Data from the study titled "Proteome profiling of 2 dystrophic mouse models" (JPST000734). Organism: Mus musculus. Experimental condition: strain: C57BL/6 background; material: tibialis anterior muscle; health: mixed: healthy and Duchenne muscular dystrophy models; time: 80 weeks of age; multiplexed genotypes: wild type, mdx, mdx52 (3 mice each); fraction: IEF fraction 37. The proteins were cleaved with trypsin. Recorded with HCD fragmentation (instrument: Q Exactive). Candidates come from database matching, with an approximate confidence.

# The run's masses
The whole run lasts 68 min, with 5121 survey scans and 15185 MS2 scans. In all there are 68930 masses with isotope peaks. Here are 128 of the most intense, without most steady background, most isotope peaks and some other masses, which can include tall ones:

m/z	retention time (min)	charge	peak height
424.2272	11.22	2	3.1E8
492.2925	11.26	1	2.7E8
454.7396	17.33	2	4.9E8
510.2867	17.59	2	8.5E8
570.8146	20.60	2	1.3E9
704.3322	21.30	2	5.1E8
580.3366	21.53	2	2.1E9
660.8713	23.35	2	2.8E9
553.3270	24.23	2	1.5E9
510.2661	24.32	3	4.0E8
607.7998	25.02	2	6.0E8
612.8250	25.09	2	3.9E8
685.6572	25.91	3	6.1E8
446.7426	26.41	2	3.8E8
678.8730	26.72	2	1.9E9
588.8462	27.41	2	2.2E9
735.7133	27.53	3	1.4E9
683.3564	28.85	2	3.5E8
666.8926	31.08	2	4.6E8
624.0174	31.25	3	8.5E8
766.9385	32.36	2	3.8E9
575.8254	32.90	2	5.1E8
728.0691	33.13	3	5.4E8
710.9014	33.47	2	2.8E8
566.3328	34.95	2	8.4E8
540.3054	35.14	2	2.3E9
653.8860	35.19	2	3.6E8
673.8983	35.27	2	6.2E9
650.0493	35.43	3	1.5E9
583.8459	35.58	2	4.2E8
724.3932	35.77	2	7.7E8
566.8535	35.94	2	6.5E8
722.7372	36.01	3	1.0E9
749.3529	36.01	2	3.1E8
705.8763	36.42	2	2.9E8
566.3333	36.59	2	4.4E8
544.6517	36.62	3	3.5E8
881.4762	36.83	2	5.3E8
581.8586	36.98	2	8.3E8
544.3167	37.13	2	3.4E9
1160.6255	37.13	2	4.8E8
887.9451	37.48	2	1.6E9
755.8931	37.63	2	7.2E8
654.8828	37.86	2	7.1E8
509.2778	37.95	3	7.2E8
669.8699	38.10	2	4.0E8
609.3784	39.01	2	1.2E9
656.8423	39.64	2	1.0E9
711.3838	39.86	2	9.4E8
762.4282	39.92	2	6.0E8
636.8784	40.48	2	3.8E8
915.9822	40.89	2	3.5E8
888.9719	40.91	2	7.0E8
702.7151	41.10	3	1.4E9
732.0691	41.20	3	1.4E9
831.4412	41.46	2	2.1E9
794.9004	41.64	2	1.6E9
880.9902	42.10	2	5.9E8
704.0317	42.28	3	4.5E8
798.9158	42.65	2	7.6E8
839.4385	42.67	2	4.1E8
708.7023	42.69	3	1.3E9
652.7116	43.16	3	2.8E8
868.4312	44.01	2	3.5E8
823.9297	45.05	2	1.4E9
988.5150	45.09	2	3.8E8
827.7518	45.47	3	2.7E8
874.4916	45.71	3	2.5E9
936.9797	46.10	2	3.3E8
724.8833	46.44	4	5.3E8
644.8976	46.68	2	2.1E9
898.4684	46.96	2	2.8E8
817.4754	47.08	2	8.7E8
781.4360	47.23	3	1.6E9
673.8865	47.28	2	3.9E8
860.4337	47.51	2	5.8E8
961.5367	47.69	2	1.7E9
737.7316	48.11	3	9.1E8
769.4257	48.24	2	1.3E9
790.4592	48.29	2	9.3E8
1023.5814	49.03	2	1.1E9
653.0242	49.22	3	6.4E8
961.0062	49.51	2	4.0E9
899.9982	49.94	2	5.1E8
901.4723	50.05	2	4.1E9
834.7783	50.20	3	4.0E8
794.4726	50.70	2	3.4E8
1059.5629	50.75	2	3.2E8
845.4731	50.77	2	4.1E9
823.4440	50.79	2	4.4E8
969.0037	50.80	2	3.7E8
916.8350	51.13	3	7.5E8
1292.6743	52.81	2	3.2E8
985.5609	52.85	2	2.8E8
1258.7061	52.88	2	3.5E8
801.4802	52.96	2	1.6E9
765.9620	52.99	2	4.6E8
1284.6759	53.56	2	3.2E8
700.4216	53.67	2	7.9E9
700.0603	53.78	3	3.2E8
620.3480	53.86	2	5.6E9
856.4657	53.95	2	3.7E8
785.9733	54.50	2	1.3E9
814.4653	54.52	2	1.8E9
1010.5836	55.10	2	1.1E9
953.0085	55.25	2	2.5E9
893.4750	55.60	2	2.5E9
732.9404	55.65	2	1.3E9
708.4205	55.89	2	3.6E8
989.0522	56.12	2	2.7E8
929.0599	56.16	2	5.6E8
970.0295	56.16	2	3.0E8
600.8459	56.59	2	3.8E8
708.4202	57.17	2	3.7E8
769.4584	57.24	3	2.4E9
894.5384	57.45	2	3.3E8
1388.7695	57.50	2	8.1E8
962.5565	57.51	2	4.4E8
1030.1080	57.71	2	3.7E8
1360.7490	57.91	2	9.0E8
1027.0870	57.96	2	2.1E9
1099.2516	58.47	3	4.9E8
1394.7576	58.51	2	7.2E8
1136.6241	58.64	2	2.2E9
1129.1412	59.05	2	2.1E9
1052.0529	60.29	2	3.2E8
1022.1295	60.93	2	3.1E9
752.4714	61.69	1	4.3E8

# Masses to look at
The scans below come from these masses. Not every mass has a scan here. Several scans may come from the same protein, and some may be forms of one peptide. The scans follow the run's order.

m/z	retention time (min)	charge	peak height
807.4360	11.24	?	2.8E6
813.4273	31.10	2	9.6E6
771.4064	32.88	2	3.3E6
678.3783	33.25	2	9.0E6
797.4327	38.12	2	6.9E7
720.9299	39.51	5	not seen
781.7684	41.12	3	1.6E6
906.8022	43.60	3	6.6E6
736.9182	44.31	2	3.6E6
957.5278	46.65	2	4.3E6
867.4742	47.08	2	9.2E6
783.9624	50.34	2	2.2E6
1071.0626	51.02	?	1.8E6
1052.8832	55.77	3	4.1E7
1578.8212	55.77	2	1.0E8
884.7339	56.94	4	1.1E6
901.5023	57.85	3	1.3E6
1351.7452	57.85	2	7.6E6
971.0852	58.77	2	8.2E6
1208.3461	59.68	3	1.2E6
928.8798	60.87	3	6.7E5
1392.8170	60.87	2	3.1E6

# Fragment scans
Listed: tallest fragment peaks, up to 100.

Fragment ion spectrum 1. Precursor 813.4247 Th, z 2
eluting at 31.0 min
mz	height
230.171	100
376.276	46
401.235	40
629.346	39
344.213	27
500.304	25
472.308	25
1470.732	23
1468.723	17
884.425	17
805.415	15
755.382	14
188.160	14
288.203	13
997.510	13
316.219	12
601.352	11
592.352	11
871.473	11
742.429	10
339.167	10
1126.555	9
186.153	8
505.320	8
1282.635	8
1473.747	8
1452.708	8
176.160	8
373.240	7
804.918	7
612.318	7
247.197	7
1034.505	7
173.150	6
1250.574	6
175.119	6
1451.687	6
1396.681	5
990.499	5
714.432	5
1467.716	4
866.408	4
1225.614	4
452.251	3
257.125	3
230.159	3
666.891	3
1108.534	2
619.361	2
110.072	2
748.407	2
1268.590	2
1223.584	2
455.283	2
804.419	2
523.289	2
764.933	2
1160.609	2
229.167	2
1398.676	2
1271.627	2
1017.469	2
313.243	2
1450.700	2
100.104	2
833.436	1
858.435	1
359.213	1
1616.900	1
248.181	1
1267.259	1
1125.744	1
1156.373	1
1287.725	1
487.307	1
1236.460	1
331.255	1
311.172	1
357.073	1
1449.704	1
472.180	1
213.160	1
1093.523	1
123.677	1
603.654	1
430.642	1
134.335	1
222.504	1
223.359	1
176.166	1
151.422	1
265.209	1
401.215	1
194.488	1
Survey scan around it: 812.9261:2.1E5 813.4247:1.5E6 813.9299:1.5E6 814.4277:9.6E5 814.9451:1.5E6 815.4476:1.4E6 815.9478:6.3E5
Best hit: (tmt)-NGVEIEM(diox)SEK(tmt) (prob. 90%)
From: Titin (Ttn, A2ASS6)
Marked peaks: 230.171: tag ion, 316.219: a1+, 344.213: b1+, 373.240: a2+, 376.276: y1+, 401.235: b2+, 472.308: a3+, 487.307: y2-H2O+, 500.304: b3+, 505.320: y2+, 592.352: y3+, 601.352: a4+, 612.318: b4-NH3+, 629.346: b4+, 714.432: a5+, 742.429: b5+, 755.382: y4+, 804.419: p-H2O++, 804.918: p-NH3++, 866.408: y5-H2O+, 871.473: b6+, 884.425: y5+, 997.510: y6+, 1017.469: b7-NH3+, 1034.505: b7+, 1108.534: y7-H2O+, 1126.555: y7+, 1225.614: y8+, 1250.574: b9+, 1282.635: y9+

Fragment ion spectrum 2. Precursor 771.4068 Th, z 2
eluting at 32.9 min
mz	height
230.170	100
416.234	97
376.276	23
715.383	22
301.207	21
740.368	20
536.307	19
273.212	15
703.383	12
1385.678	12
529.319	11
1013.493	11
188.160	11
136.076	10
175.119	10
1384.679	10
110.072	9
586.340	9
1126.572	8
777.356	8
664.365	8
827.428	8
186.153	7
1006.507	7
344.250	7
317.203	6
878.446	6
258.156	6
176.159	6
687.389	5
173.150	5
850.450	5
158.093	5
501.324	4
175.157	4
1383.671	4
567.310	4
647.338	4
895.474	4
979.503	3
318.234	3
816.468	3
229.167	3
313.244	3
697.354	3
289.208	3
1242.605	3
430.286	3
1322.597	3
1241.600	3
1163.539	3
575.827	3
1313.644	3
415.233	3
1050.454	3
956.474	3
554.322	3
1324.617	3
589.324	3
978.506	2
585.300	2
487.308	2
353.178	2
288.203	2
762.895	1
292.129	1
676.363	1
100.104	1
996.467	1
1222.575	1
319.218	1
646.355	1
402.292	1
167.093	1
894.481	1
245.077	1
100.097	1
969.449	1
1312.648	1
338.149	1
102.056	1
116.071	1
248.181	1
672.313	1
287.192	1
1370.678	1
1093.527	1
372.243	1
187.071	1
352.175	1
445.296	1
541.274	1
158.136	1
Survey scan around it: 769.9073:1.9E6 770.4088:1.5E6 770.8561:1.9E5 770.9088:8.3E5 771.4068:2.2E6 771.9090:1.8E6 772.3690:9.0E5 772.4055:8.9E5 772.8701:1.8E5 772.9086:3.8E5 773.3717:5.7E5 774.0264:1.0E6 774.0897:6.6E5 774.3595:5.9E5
Best hit: (tmt)-ADIGEYQC(cam)K(tmt) (prob. 99%)
From: Titin (Ttn, A2ASS6)
Marked peaks: 102.056: immonium E, 136.076: immonium Y, 187.071: int GE, 230.170: tag ion, 273.212: a1+, 292.129: int YQ, 301.207: b1+, 376.276: y1+, 416.234: b2+, 501.324: a3+, 529.319: b3+, 536.307: y2+, 586.340: b4+, 646.355: y3-H2O+, 647.338: y3-NH3+, 664.365: y3+, 687.389: a5+, 715.383: b5+, 762.895: p-NH3++, 827.428: y4+, 850.450: a6+, 878.446: b6+, 956.474: y5+, 978.506: a7+, 996.467: y6-NH3+, 1006.507: b7+, 1013.493: y6+, 1126.572: y7+, 1241.600: y8+, 1242.605: y8+ isotope

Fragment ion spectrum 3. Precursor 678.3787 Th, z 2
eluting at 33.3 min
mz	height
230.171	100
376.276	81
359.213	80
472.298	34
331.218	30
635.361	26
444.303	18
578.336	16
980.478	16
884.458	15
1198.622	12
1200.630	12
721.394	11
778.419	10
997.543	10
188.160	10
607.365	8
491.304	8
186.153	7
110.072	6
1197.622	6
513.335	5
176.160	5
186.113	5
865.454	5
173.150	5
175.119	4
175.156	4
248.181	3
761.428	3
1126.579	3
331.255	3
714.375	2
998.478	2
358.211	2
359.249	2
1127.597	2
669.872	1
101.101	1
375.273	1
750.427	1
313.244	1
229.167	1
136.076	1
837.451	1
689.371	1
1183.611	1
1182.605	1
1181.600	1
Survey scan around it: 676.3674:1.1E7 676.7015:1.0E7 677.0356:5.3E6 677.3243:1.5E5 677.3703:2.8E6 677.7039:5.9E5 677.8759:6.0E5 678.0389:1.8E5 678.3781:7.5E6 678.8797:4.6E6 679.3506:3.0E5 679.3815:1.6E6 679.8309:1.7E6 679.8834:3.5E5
Best hit: (tmt)-EIYE(me)SDK(tmt) (prob. 90%)
From: Titin (Ttn, A2ASS6)
Marked peaks: 136.076: immonium Y, 230.171: tag ion, 331.218: a1+, 359.213: b1+, 359.249: y1-NH3+, 376.276: y1+, 444.303: a2+, 472.298: b2+, 491.304: y2+, 578.336: y3+, 607.365: a3+, 635.361: b3+, 721.394: y4+, 750.427: a4+, 778.419: b4+, 837.451: a5+, 865.454: b5+, 884.458: y5+, 980.478: b6+, 997.543: y6+

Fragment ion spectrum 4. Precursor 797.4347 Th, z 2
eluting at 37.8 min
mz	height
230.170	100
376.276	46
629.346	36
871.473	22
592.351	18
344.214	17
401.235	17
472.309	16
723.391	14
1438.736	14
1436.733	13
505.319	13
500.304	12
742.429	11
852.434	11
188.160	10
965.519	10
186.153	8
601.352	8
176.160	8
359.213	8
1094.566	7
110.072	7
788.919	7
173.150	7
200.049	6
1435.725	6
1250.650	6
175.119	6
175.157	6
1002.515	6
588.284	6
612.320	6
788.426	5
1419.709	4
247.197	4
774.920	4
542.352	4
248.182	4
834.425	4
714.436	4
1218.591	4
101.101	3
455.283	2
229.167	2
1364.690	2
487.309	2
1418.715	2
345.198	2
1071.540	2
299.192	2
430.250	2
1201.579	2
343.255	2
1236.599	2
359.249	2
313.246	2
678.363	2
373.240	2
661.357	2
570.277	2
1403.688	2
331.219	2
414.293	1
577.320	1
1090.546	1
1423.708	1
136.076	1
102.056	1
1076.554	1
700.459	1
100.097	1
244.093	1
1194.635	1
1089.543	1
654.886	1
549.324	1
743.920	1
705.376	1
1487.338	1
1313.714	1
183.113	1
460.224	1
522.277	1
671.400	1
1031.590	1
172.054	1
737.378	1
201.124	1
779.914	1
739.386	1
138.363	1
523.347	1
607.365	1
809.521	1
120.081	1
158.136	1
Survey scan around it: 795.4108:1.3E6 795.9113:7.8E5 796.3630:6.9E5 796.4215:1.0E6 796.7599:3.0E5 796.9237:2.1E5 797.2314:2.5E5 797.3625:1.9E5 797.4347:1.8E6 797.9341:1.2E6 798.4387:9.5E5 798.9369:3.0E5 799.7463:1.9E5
Compared with scan 1, this peptide measures about 31.98 Da lighter. Recurring here: that scan's b2+, b3+, b4+, b5+, b6+, y1+, y2+ and y3+. Moved by the same mass: scan 1's b7+ to 1002.515, b9+ to 1218.591, y4+ to 723.391, y5+ to 852.434, y6+ to 965.519.
Best hit: (tmt)-NGVEIEMSEK(tmt) (prob. 99%)
From: Titin (Ttn, A2ASS6)
Marked peaks: 102.056: immonium E, 230.170: tag ion, 344.214: b1+, 359.249: y1-NH3+, 373.240: a2+, 376.276: y1+, 401.235: b2+, 472.309: a3+, 487.309: y2-H2O+, 500.304: b3+, 505.319: y2+, 592.351: y3+, 601.352: a4+, 612.320: b4-NH3+, 629.346: b4+, 705.376: y4-H2O+, 714.436: a5+, 723.391: y4+, 742.429: b5+, 788.426: p-H2O++, 788.919: p-NH3++, 834.425: y5-H2O+, 852.434: y5+, 871.473: b6+, 965.519: y6+, 1002.515: b7+, 1071.540: b8-H2O+, 1076.554: y7-H2O+, 1089.543: b8+, 1090.546: b8+ isotope, 1094.566: y7+, 1218.591: b9+, 1250.650: y9+

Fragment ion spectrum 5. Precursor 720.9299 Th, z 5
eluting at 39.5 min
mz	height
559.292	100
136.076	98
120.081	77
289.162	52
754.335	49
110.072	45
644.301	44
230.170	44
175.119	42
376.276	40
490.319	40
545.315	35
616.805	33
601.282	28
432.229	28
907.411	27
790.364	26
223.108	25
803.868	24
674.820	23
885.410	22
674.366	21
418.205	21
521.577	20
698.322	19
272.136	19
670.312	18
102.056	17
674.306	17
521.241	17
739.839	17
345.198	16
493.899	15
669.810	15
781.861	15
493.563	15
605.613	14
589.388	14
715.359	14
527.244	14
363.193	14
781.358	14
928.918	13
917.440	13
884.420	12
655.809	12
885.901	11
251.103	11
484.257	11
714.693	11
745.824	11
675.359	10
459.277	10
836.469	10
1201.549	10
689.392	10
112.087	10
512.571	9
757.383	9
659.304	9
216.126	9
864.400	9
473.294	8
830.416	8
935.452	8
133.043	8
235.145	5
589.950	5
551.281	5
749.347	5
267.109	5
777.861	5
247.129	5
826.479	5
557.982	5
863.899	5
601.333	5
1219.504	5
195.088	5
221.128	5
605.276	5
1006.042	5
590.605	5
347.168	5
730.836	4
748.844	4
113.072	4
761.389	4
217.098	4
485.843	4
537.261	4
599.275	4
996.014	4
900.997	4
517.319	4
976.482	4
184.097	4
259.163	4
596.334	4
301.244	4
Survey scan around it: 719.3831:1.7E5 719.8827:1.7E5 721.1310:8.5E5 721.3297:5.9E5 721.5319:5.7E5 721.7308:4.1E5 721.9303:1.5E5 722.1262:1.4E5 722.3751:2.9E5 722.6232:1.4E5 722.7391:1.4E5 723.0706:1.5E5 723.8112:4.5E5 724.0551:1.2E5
Best hit: (tmt)-DSIESSSHEHGTTFSYVC(cam)DDGFRIPEENR (prob. 99%)
From: Complement factor H (Cfh, P06909)
Marked peaks: 102.056: immonium E, 110.072: immonium H, 112.087: immonium R-NH3, 120.081: immonium F, 133.043: immonium C(cam), 136.076: immonium Y, 175.119: y1+, 195.088: int HG, 223.108: int SY-CO, 230.170: tag ion, 251.103: int SY, 267.109: int HE, 272.136: y2-NH3+, 289.162: y2+, 345.198: b1+, 418.205: y3+, 432.229: b2+, 517.319: a3+, 545.315: b3+, 559.292: y9++, 590.605: y14+++, 601.282: b9++, 616.805: y10++, 644.301: y5+, 669.810: b10++, 670.312: b10++ isotope, 698.322: b11++, 739.839: b12-H2O++, 745.824: y12-NH3++, 748.844: b12++, 749.347: b12++ isotope, 754.335: y12++, 757.383: y6+, 761.389: b5+, 790.364: b13-H2O++, 803.868: y13++, 830.416: b6-H2O+, 863.899: b14-H2O++, 864.400: b14-H2O++ isotope, 907.411: b15-H2O++, 917.440: b7-H2O+, 928.918: y15++, 935.452: b7+, 1201.549: b9+

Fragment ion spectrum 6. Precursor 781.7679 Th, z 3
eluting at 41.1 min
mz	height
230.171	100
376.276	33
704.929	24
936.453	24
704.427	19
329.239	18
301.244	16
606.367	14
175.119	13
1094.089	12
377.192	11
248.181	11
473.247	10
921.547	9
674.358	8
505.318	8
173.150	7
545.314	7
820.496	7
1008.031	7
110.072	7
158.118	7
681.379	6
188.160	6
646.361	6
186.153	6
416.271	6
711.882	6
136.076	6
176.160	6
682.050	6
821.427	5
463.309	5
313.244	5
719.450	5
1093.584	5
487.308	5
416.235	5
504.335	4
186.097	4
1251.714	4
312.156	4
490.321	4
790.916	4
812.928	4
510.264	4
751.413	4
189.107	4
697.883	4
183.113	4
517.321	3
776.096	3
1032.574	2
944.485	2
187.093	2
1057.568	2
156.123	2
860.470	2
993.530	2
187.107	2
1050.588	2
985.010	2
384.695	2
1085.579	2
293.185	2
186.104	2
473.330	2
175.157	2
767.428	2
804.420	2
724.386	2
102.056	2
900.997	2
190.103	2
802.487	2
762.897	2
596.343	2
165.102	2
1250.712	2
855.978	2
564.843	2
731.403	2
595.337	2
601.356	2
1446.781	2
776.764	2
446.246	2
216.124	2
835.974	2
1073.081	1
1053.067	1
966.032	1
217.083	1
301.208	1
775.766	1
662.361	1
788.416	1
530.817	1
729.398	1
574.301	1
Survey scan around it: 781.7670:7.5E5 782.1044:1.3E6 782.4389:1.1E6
Best hit: (tmt)-VSEEFDK(tmt)ETTLTEK(tmt) (prob. 99%)
From: Titin (Ttn, A2ASS6)
Marked peaks: 102.056: immonium E, 230.171: tag ion, 301.244: a1+, 329.239: b1+, 376.276: y1+, 416.271: b2+, 487.308: y2-H2O+, 505.318: y2+, 517.321: a3+, 545.314: b3+, 606.367: y3+, 646.361: a4+, 674.358: b4+, 704.427: y8++, 704.929: y8++ isotope, 711.882: b8++, 719.450: y4+, 775.766: p-H2O+++, 776.096: p-NH3+++, 802.487: y5-H2O+, 804.420: b10-NH3++, 812.928: b10++, 820.496: y5+, 821.427: b5+, 860.470: b11-H2O++, 921.547: y6+, 936.453: b6+, 1008.031: y13++, 1032.574: y7-H2O+, 1050.588: y7+

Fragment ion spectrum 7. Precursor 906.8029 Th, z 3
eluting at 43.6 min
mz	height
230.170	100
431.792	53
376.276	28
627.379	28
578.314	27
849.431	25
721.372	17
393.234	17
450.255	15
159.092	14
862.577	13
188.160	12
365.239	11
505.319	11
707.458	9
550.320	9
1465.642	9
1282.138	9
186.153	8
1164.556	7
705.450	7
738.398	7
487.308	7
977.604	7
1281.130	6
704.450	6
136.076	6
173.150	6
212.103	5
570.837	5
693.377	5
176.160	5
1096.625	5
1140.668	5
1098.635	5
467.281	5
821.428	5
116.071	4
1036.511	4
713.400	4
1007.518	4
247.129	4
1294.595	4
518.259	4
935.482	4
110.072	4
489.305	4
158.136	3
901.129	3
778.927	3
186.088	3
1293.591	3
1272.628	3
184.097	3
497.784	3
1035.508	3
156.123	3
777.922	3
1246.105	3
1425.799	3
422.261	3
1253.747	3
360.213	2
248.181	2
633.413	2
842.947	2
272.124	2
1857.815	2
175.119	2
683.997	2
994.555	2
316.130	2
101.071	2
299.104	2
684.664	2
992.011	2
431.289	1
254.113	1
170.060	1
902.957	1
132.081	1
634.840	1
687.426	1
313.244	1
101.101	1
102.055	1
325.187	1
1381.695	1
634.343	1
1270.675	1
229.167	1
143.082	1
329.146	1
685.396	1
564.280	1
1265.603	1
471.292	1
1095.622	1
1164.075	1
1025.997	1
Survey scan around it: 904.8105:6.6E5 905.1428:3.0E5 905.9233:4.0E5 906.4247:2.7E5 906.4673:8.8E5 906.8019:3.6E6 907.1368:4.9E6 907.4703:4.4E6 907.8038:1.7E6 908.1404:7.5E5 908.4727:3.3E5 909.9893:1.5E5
Best hit: (tmt)-YGQE(me)QWEEGDLYDK(tmt)EK(tmt) (prob. 90%)
From: Titin (Ttn, A2ASS6)
Marked peaks: 101.071: immonium Q, 102.055: immonium E, 136.076: immonium Y, 159.092: immonium W, 186.088: int GQ, 230.170: tag ion, 254.113: int QE(me)-H2O, 272.124: int QE(me), 316.130: int WE, 329.146: int GQE(me), 365.239: a1+, 376.276: y1+, 393.234: b1+, 422.261: a2+, 431.792: y3++, 450.255: b2+, 487.308: y2-H2O+, 489.305: y4++, 505.319: y2+, 550.320: a3+, 570.837: y5++, 578.314: b3+, 627.379: y6++, 693.377: a4+, 713.400: y8++, 721.372: b4+, 777.922: y9++, 849.431: b5+, 862.577: y3+, 901.129: p-NH3+++, 935.482: y11++, 977.604: y4+, 1007.518: a6+, 1035.508: b6+, 1140.668: y5+, 1164.556: b7+, 1253.747: y6+, 1265.603: a8+, 1293.591: b8+, 1294.595: b8+ isotope, 1425.799: y8+, 1465.642: b10+

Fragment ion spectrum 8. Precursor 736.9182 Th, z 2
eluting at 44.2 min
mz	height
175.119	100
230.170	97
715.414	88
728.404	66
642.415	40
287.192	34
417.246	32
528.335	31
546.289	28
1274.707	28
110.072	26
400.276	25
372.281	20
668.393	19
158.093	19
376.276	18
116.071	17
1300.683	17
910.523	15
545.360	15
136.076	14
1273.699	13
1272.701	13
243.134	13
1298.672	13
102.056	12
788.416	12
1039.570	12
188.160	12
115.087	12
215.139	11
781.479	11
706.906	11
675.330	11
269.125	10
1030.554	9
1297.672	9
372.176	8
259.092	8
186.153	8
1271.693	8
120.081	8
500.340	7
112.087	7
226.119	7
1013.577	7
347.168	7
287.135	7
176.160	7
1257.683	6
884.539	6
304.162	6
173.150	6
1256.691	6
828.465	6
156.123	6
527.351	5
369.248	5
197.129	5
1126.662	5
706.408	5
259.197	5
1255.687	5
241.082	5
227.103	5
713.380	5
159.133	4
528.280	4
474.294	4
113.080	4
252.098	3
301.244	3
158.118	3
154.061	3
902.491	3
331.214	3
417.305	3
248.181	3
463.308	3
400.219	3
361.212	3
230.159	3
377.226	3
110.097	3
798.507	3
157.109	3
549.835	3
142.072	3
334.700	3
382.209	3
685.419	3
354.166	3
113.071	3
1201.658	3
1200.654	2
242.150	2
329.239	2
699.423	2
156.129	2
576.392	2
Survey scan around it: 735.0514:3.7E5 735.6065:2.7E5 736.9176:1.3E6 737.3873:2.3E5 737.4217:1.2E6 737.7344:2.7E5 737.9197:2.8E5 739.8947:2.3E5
Best hit: (tmt)-GLQ(deam)RIEELER (prob. 85%)
From: Titin (Ttn, A2ASS6)
Marked peaks: 102.056: immonium E, 112.087: immonium R-NH3, 157.109: y1-H2O+, 158.093: y1-NH3+, 175.119: y1+, 230.170: tag ion, 259.197: a1+, 287.135: y2-NH3+, 287.192: b1+, 304.162: y2+, 354.166: int IEE-H2O, 372.176: int IEE, 372.281: a2+, 400.219: y3-NH3+, 400.276: b2+, 417.246: y3+, 528.280: y4-H2O+, 546.289: y4+, 668.393: b4-NH3+, 675.330: y5+, 685.419: b4+, 728.404: p-NH3++, 781.479: b5-NH3+, 788.416: y6+, 798.507: b5+, 910.523: b6-NH3+, 1039.570: b7-NH3+

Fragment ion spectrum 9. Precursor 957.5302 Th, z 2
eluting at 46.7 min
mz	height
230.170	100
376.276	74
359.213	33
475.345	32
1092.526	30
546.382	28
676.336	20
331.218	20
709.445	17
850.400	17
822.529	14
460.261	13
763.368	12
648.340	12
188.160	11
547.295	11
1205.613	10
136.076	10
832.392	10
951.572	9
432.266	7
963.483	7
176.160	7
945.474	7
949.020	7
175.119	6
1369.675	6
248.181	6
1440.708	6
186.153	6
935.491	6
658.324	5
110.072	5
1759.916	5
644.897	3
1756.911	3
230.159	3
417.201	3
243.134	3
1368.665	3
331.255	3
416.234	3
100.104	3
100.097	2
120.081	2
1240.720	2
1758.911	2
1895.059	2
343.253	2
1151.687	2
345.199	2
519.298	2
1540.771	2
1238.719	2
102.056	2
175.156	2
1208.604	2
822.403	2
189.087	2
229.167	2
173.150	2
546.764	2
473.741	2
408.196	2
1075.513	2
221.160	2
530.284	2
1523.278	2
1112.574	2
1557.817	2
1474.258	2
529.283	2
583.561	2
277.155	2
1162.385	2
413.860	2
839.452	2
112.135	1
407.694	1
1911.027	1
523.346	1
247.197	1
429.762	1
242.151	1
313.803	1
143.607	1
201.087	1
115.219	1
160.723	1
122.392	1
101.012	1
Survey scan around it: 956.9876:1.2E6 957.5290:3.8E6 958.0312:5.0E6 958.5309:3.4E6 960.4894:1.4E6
Best hit: (tmt)-ETSESSLELYAVK(tmt) (prob. 99%)
From: Titin (Ttn, A2ASS6)
Marked peaks: 102.056: immonium E, 136.076: immonium Y, 189.087: int TS, 230.170: tag ion, 243.134: int LE, 277.155: int LY, 331.218: a1+, 359.213: b1+, 376.276: y1+, 417.201: int ESSL, 432.266: a2+, 460.261: b2+, 475.345: y2+, 519.298: a3+, 529.283: b3-H2O+, 546.382: y3+, 547.295: b3+, 648.340: a4+, 658.324: b4-H2O+, 676.336: b4+, 709.445: y4+, 763.368: b5+, 822.403: a6+, 822.529: y5+, 832.392: b6-H2O+, 850.400: b6+, 935.491: a7+, 945.474: b7-H2O+, 949.020: p-NH3++, 951.572: y6+, 963.483: b7+, 1092.526: b8+, 1151.687: y8+, 1205.613: b9+, 1238.719: y9+, 1368.665: b10+

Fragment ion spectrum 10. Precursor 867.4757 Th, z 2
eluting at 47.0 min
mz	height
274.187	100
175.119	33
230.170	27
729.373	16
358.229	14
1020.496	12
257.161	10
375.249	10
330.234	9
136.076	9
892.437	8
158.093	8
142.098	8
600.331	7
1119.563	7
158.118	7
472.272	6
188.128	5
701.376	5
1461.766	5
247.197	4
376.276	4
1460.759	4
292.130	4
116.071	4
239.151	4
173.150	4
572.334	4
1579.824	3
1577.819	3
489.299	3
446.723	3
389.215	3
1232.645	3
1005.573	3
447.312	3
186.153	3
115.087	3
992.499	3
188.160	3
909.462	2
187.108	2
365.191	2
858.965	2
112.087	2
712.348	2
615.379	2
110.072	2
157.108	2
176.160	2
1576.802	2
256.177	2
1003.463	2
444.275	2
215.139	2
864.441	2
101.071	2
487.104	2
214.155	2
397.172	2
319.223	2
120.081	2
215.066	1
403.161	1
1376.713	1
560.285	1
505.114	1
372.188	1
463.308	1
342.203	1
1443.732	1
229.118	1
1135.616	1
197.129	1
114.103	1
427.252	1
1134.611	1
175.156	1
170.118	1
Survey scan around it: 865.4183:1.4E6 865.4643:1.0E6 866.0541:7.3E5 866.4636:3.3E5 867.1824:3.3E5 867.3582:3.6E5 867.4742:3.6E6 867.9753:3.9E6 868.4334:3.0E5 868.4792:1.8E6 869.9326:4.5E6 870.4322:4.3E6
Best hit: (tmt)-QNQEYQVLLDVR (prob. 99%)
From: Keratin, type I cuticular Ha4 (Krt34, Q9D646) (or a close relative), a common contaminant
Marked peaks: 101.071: immonium Q, 112.087: immonium R-NH3, 136.076: immonium Y, 157.108: y1-H2O+, 158.093: y1-NH3+, 175.119: y1+, 229.118: int LD, 230.170: tag ion, 256.177: y2-H2O+, 257.161: y2-NH3+, 274.187: y2+, 292.130: int YQ, 330.234: a1+, 342.203: int LLD, 358.229: b1+, 372.188: y3-NH3+, 389.215: y3+, 444.275: a2+, 472.272: b2+, 572.334: a3+, 600.331: b3+, 615.379: y5+, 701.376: a4+, 712.348: b4-NH3+, 729.373: b4+, 858.965: p-NH3++, 864.441: a5+, 892.437: b5+, 992.499: a6+, 1003.463: b6-NH3+, 1005.573: y8+, 1020.496: b6+, 1119.563: b7+, 1134.611: y9+, 1135.616: y9+ isotope, 1232.645: b8+, 1376.713: y11+, 1443.732: b10-NH3+, 1460.759: b10+, 1461.766: b10+ isotope

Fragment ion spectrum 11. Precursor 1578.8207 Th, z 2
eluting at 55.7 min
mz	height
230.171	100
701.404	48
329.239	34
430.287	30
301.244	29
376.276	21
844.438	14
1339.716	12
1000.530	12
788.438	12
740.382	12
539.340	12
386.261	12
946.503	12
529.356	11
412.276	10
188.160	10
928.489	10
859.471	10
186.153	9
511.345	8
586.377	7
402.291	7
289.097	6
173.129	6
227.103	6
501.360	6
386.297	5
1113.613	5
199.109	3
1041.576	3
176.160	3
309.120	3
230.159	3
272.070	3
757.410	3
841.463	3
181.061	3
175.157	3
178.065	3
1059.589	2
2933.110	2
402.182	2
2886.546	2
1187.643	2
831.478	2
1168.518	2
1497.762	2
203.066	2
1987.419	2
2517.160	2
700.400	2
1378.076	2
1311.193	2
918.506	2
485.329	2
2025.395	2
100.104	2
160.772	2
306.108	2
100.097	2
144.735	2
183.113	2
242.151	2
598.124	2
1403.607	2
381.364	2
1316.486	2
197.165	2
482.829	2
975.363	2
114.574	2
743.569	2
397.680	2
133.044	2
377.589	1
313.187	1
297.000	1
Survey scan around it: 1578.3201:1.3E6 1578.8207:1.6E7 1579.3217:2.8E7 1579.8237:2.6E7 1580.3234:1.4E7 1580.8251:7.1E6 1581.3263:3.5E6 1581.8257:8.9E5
Best hit: (tmt)-VTVGDSASLQC(cam)QLAGTPEIGVSW(diox)YK(tmt) (prob. 90%)
From: Titin (Ttn, A2ASS6)
Marked peaks: 133.044: immonium C(cam), 199.109: int TP, 203.066: int DS, 227.103: int PE, 230.171: tag ion, 242.151: int LQ, 289.097: int QC(cam), 301.244: a1+, 306.108: int SW(diox), 313.187: int QLA, 329.239: b1+, 376.276: y1+, 402.182: int LQC(cam), 402.291: a2+, 412.276: b2-H2O+, 430.287: b2+, 501.360: a3+, 511.345: b3-H2O+, 529.356: b3+, 539.340: y2+, 586.377: b4+, 701.404: b5+, 740.382: y3-NH3+, 757.410: y3+, 788.438: b6+, 831.478: a7+, 841.463: y13++, 844.438: y4+, 859.471: b7+, 918.506: a8+, 928.489: b8-H2O+, 946.503: b8+, 1000.530: y6+, 1041.576: b9-H2O+, 1059.589: b9+, 1113.613: y7+, 1187.643: b10+, 1339.716: y9+

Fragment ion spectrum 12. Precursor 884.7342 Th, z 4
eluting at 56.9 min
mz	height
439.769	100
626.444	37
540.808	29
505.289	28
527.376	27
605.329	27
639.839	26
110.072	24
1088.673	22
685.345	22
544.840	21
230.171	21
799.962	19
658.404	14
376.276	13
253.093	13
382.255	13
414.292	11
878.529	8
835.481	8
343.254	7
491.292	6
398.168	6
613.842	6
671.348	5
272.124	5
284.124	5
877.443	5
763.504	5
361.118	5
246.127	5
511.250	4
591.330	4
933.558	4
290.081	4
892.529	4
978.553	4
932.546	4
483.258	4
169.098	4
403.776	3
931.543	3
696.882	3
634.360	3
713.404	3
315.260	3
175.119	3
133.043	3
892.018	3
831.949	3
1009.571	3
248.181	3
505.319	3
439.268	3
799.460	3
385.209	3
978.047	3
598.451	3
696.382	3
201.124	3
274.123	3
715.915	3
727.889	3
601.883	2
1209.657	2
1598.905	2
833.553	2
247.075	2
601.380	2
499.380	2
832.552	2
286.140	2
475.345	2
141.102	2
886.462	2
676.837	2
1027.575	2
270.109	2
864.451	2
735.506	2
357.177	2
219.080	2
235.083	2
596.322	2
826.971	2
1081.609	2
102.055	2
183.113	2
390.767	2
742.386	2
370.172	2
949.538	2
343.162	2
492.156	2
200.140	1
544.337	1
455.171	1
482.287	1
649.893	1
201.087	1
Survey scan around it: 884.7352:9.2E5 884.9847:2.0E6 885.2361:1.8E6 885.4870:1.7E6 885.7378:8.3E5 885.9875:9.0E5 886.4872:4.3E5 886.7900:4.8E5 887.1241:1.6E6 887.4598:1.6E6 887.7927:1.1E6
Best hit: (tmt)-LALVHDMAEC(cam)IVGDIAPADNIPK(tmt)EEK(tmt) (prob. 99%)
From: 5'-deoxynucleotidase HDDC2 (Hddc2, Q3SXD3)
Marked peaks: 102.055: immonium E, 110.072: immonium H, 133.043: immonium C(cam), 141.102: int AP-CO, 169.098: int AP, 201.087: int AE, 219.080: int DM-CO, 230.171: tag ion, 246.127: int C(cam)I-CO, 247.075: int DM, 253.093: int HD, 272.124: int VGD, 274.123: int C(cam)I, 284.124: int PAD, 286.140: int GDI, 290.081: int EC(cam), 315.260: a1+, 343.162: int DNI, 343.254: b1+, 357.177: int GDIA, 361.118: int AEC(cam), 376.276: y1+, 382.255: b5++, 385.209: int IVGD, 398.168: int PADN, 414.292: b2+, 439.268: y7+++, 439.769: b6++, 455.171: int HDMA, 492.156: int MAEC(cam), 499.380: a3+, 505.289: b7++, 505.319: y2+, 511.250: int PADNI, 527.376: b3+, 540.808: b8++, 544.840: y5++, 596.322: b9-H2O++, 598.451: a4+, 601.380: y6++, 601.883: y6++ isotope, 605.329: b9++, 626.444: b4+, 634.360: y3+, 649.893: y7-NH3++, 658.404: y7++, 685.345: b10++, 713.404: int PK(tmt)EE, 715.915: y8++, 735.506: a5+, 763.504: b5+, 799.962: y10++, 826.971: y11-NH3++, 835.481: y11++, 877.443: b14++, 878.529: b6+, 892.018: y12++, 949.538: y13++, 978.047: y14++, 978.553: y14++ isotope, 1009.571: b7+, 1027.575: y15++, 1088.673: y5+, 1209.657: b9+, 1598.905: y10+

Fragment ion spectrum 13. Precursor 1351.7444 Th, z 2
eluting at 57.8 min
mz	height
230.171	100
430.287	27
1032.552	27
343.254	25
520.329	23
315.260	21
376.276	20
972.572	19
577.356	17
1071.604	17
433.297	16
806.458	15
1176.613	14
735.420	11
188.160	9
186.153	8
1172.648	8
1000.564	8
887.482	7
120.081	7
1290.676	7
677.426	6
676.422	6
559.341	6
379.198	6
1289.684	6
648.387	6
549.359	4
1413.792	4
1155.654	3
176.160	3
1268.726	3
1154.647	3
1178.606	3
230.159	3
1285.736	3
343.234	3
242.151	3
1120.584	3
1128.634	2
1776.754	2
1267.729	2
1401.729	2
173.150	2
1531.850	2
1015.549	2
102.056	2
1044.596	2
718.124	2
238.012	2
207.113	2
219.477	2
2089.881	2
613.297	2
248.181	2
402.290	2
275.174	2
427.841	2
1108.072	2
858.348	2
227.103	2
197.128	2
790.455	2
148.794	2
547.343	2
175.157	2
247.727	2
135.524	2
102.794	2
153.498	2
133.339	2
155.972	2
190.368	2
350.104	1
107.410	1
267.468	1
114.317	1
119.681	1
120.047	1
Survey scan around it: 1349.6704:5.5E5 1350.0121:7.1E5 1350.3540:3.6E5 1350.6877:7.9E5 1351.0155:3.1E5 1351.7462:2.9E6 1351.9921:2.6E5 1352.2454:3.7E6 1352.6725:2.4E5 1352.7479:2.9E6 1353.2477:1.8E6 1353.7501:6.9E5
Best hit: (tmt)-ISFVD(-h2o)NIATLQLGSPEASQSGK(tmt) (prob. 85%)
From: Titin (Ttn, A2ASS6)
Marked peaks: 102.056: immonium E, 120.081: immonium F, 227.103: int PE, 230.171: tag ion, 242.151: int LQ, 315.260: a1+, 343.254: b1+, 376.276: y1+, 402.290: a2+, 430.287: b2+, 433.297: y2+, 520.329: y3+, 549.359: a3+, 559.341: b3-H2O+, 577.356: b3+, 648.387: y4+, 676.422: b4+, 735.420: y5+, 806.458: y6+, 887.482: b6+, 972.572: a7+, 1000.564: b7+, 1032.552: y8+, 1071.604: b8+, 1154.647: b9-H2O+, 1155.654: b9-H2O+ isotope, 1172.648: b9+, 1176.613: y10+, 1267.729: b10-H2O+, 1268.726: b10-H2O+ isotope, 1285.736: b10+, 1289.684: y11+, 1290.676: y11+ isotope, 1413.792: b11+

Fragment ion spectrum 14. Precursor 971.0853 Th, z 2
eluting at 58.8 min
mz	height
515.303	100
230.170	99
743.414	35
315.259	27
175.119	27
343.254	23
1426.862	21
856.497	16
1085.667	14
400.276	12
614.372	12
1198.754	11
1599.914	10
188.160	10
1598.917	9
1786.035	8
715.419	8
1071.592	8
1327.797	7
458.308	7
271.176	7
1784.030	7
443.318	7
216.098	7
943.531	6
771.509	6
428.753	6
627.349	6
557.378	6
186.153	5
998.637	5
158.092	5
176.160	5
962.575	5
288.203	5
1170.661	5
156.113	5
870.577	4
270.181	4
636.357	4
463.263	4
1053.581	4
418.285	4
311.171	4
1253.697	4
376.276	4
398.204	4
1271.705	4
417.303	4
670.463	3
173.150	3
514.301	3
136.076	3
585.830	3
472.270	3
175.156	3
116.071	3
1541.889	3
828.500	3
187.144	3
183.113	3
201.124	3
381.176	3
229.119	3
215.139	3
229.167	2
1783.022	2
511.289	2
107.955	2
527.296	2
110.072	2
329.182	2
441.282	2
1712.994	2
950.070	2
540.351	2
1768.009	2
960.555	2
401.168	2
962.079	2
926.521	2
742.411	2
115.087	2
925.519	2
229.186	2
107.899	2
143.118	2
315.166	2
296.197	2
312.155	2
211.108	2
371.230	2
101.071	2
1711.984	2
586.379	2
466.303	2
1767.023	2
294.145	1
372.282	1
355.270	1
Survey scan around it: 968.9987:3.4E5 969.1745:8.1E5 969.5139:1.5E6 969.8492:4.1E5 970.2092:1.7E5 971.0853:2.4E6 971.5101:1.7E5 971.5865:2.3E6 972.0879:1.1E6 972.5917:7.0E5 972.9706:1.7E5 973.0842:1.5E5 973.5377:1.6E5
Best hit: (tmt)-IGDVEISQVTIVGIIR (prob. 99%)
From: Replication protein A 32 kDa subunit (Rpa2, Q62193)
Marked peaks: 101.071: immonium Q, 158.092: y1-NH3+, 175.119: y1+, 183.113: int IS-H2O, 187.144: int TI-CO, 201.124: int IS, 211.108: int VE-H2O, 215.139: int TI, 216.098: int SQ, 229.119: int VE, 230.170: tag ion, 270.181: int IVG, 271.176: y2-NH3+, 288.203: y2+, 311.171: int ISQ-H2O, 315.166: int SQV, 315.259: a1+, 329.182: int ISQ, 343.254: b1+, 371.230: int TIVG, 372.282: a2+, 400.276: b2+, 401.168: int GDVE, 441.282: y4-NH3+, 458.308: y4+, 515.303: b3+, 540.351: y5-NH3+, 557.378: y5+, 586.379: a4+, 614.372: b4+, 670.463: y6+, 715.419: a5+, 743.414: b5+, 771.509: y7+, 828.500: a6+, 856.497: b6+, 870.577: y8+, 925.519: b7-H2O+, 926.521: b7-H2O+ isotope, 943.531: b7+, 962.079: p-H2O++, 962.575: p-NH3++, 998.637: y9+, 1053.581: b8-H2O+, 1071.592: b8+, 1085.667: y10+, 1170.661: b9+, 1198.754: y11+, 1253.697: b10-H2O+, 1271.705: b10+, 1327.797: y12+, 1426.862: y13+, 1541.889: y14+, 1598.917: y15+, 1599.914: y15+ isotope

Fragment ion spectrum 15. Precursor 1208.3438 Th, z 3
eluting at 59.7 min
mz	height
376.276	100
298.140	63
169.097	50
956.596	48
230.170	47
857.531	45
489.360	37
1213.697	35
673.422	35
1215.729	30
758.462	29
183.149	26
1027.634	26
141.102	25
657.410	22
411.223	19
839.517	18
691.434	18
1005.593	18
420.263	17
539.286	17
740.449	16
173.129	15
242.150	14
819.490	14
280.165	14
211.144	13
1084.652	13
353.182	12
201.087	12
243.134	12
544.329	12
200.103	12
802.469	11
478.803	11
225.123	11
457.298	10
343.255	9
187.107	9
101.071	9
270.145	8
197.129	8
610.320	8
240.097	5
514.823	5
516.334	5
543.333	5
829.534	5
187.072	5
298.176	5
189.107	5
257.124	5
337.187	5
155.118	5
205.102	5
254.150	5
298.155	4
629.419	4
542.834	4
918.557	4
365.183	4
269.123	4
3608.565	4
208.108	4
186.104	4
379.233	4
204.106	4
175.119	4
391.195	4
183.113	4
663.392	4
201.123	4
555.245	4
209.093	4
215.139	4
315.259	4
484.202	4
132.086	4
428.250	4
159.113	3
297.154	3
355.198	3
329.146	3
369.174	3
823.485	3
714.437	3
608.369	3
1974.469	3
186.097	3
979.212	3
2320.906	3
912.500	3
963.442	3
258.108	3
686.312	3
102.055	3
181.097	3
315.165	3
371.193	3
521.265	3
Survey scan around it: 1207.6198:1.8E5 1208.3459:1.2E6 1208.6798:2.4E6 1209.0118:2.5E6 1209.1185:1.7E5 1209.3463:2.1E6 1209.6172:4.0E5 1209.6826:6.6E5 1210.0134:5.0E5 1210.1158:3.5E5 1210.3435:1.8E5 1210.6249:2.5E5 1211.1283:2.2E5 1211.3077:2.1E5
Best hit: (tmt)-LNSLTVVAGEPAELQASIEGAQPISVQW(ox)LK(tmt) (prob. 90%)
From: Titin (Ttn, A2ASS6)
Marked peaks: 101.071: immonium Q, 102.055: immonium E, 141.102: int PA-CO, 159.113: int SV-CO, 169.097: int PA, 173.129: int SL-CO, 183.113: int SL-H2O, 183.149: int PI-CO, 187.072: int GE, 187.107: int SV, 197.129: int LT-H2O, 200.103: int QA, 201.087: int AE, 201.123: int SL, 211.144: int PI, 215.139: int LT, 225.123: int EL-H2O, 230.170: tag ion, 240.097: int AGE-H2O, 242.150: int LQ, 243.134: int EL, 257.124: int GAQ, 258.108: int AGE, 280.165: int PIS-H2O, 297.154: int AQP, 298.140: int EPA, 298.176: int PIS, 315.165: int NSL, 315.259: a1+, 343.255: b1+, 353.182: int ELQ-H2O, 371.193: int ELQ, 376.276: y1+, 411.223: int PAEL, 428.250: int ISVQ, 457.298: b2+, 489.360: y2+, 516.334: a3+, 539.286: int PAELQ, 544.329: b3+, 608.369: y8++, 610.320: int PAELQA, 629.419: a4+, 657.410: b4+, 663.392: y9-H2O++, 673.422: y3-H2O+, 691.434: y3+, 740.449: b5-H2O+, 758.462: b5+, 802.469: y4-NH3+, 819.490: y4+, 829.534: a6+, 839.517: b6-H2O+, 857.531: b6+, 918.557: y5+, 956.596: b7+, 1005.593: y6+, 1027.634: b8+, 1084.652: b9+, 1213.697: b10+, 1215.729: y8+

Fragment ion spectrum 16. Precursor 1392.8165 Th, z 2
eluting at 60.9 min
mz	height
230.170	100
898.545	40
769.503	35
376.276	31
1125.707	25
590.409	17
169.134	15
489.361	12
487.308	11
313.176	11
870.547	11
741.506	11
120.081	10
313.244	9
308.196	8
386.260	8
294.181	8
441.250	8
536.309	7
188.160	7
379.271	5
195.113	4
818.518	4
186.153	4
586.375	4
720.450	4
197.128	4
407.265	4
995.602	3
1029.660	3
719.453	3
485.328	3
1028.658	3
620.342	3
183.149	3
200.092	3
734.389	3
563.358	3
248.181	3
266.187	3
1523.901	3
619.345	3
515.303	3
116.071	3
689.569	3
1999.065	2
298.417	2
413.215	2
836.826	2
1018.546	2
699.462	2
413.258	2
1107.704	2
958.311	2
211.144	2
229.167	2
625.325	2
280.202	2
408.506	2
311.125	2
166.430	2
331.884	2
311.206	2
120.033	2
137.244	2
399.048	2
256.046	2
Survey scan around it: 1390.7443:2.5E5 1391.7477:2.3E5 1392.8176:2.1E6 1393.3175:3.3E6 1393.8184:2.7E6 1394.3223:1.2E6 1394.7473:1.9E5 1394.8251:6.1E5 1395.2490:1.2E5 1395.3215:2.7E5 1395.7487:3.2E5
Best hit: (tmt)-VIVK(succ)EPPVFSSFPPIVETLK(tmt) (prob. 90%)
From: Titin (Ttn, A2ASS6)
Marked peaks: 120.081: immonium F, 230.170: tag ion, 294.181: int PPV, 308.196: int PPI, 376.276: y1+, 407.265: int PPIV, 441.250: int PPVF, 489.361: y2+, 536.309: int PPIVE, 590.409: y3+, 719.453: y4+, 741.506: a4+, 769.503: b4+, 818.518: y5+, 870.547: a5+, 898.545: b5+, 995.602: b6+, 1028.658: y7+, 1029.660: y7+ isotope, 1107.704: y8-H2O+, 1125.707: y8+

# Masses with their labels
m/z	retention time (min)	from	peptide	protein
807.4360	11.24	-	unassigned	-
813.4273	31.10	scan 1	(tmt)-NGVEIEM(diox)SEK(tmt)	Ttn
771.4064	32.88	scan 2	(tmt)-ADIGEYQC(cam)K(tmt)	Ttn
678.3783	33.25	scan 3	(tmt)-EIYE(me)SDK(tmt)	Ttn
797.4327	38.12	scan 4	(tmt)-NGVEIEMSEK(tmt)	Ttn
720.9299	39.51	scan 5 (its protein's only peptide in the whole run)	(tmt)-DSIESSSHEHGTTFSYVC(cam)DDGFRIPEENR	Cfh (rests on one peptide)
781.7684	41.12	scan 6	(tmt)-VSEEFDK(tmt)ETTLTEK(tmt)	Ttn
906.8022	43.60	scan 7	(tmt)-YGQE(me)QWEEGDLYDK(tmt)EK(tmt)	Ttn
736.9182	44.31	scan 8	(tmt)-GLQ(deam)RIEELER	Ttn
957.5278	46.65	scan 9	(tmt)-ETSESSLELYAVK(tmt)	Ttn
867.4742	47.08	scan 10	(tmt)-QNQEYQVLLDVR	Krt34 (or a close relative), a contaminant
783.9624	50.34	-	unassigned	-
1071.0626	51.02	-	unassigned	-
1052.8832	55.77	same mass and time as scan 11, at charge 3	(tmt)-VTVGDSASLQC(cam)QLAGTPEIGVSW(diox)YK(tmt)	Ttn
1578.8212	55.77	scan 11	(tmt)-VTVGDSASLQC(cam)QLAGTPEIGVSW(diox)YK(tmt)	Ttn
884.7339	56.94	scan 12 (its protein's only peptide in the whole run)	(tmt)-LALVHDMAEC(cam)IVGDIAPADNIPK(tmt)EEK(tmt)	Hddc2 (rests on one peptide)
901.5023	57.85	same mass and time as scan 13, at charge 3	(tmt)-ISFVD(-h2o)NIATLQLGSPEASQSGK(tmt)	Ttn
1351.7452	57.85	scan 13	(tmt)-ISFVD(-h2o)NIATLQLGSPEASQSGK(tmt)	Ttn
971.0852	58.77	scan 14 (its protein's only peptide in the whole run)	(tmt)-IGDVEISQVTIVGIIR	Rpa2 (rests on one peptide)
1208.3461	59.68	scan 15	(tmt)-LNSLTVVAGEPAELQASIEGAQPISVQW(ox)LK(tmt)	Ttn
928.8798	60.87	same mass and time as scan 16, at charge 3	(tmt)-VIVK(succ)EPPVFSSFPPIVETLK(tmt)	Ttn
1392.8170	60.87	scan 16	(tmt)-VIVK(succ)EPPVFSSFPPIVETLK(tmt)	Ttn

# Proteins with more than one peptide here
- Scans 1, 2, 3, 4, 6, 7, 8, 9, 11, 13, 15 and 16: 11 peptides of Titin (Ttn, A2ASS6). These scans cover residues 1037-1050, 1690-1705, 1818-1827, 2923-2932, 4383-4389, 5145-5157, 6399-6418, 6504-6533, 7488-7509, 8352-8360 and 8860-8884 of its 35213 residues.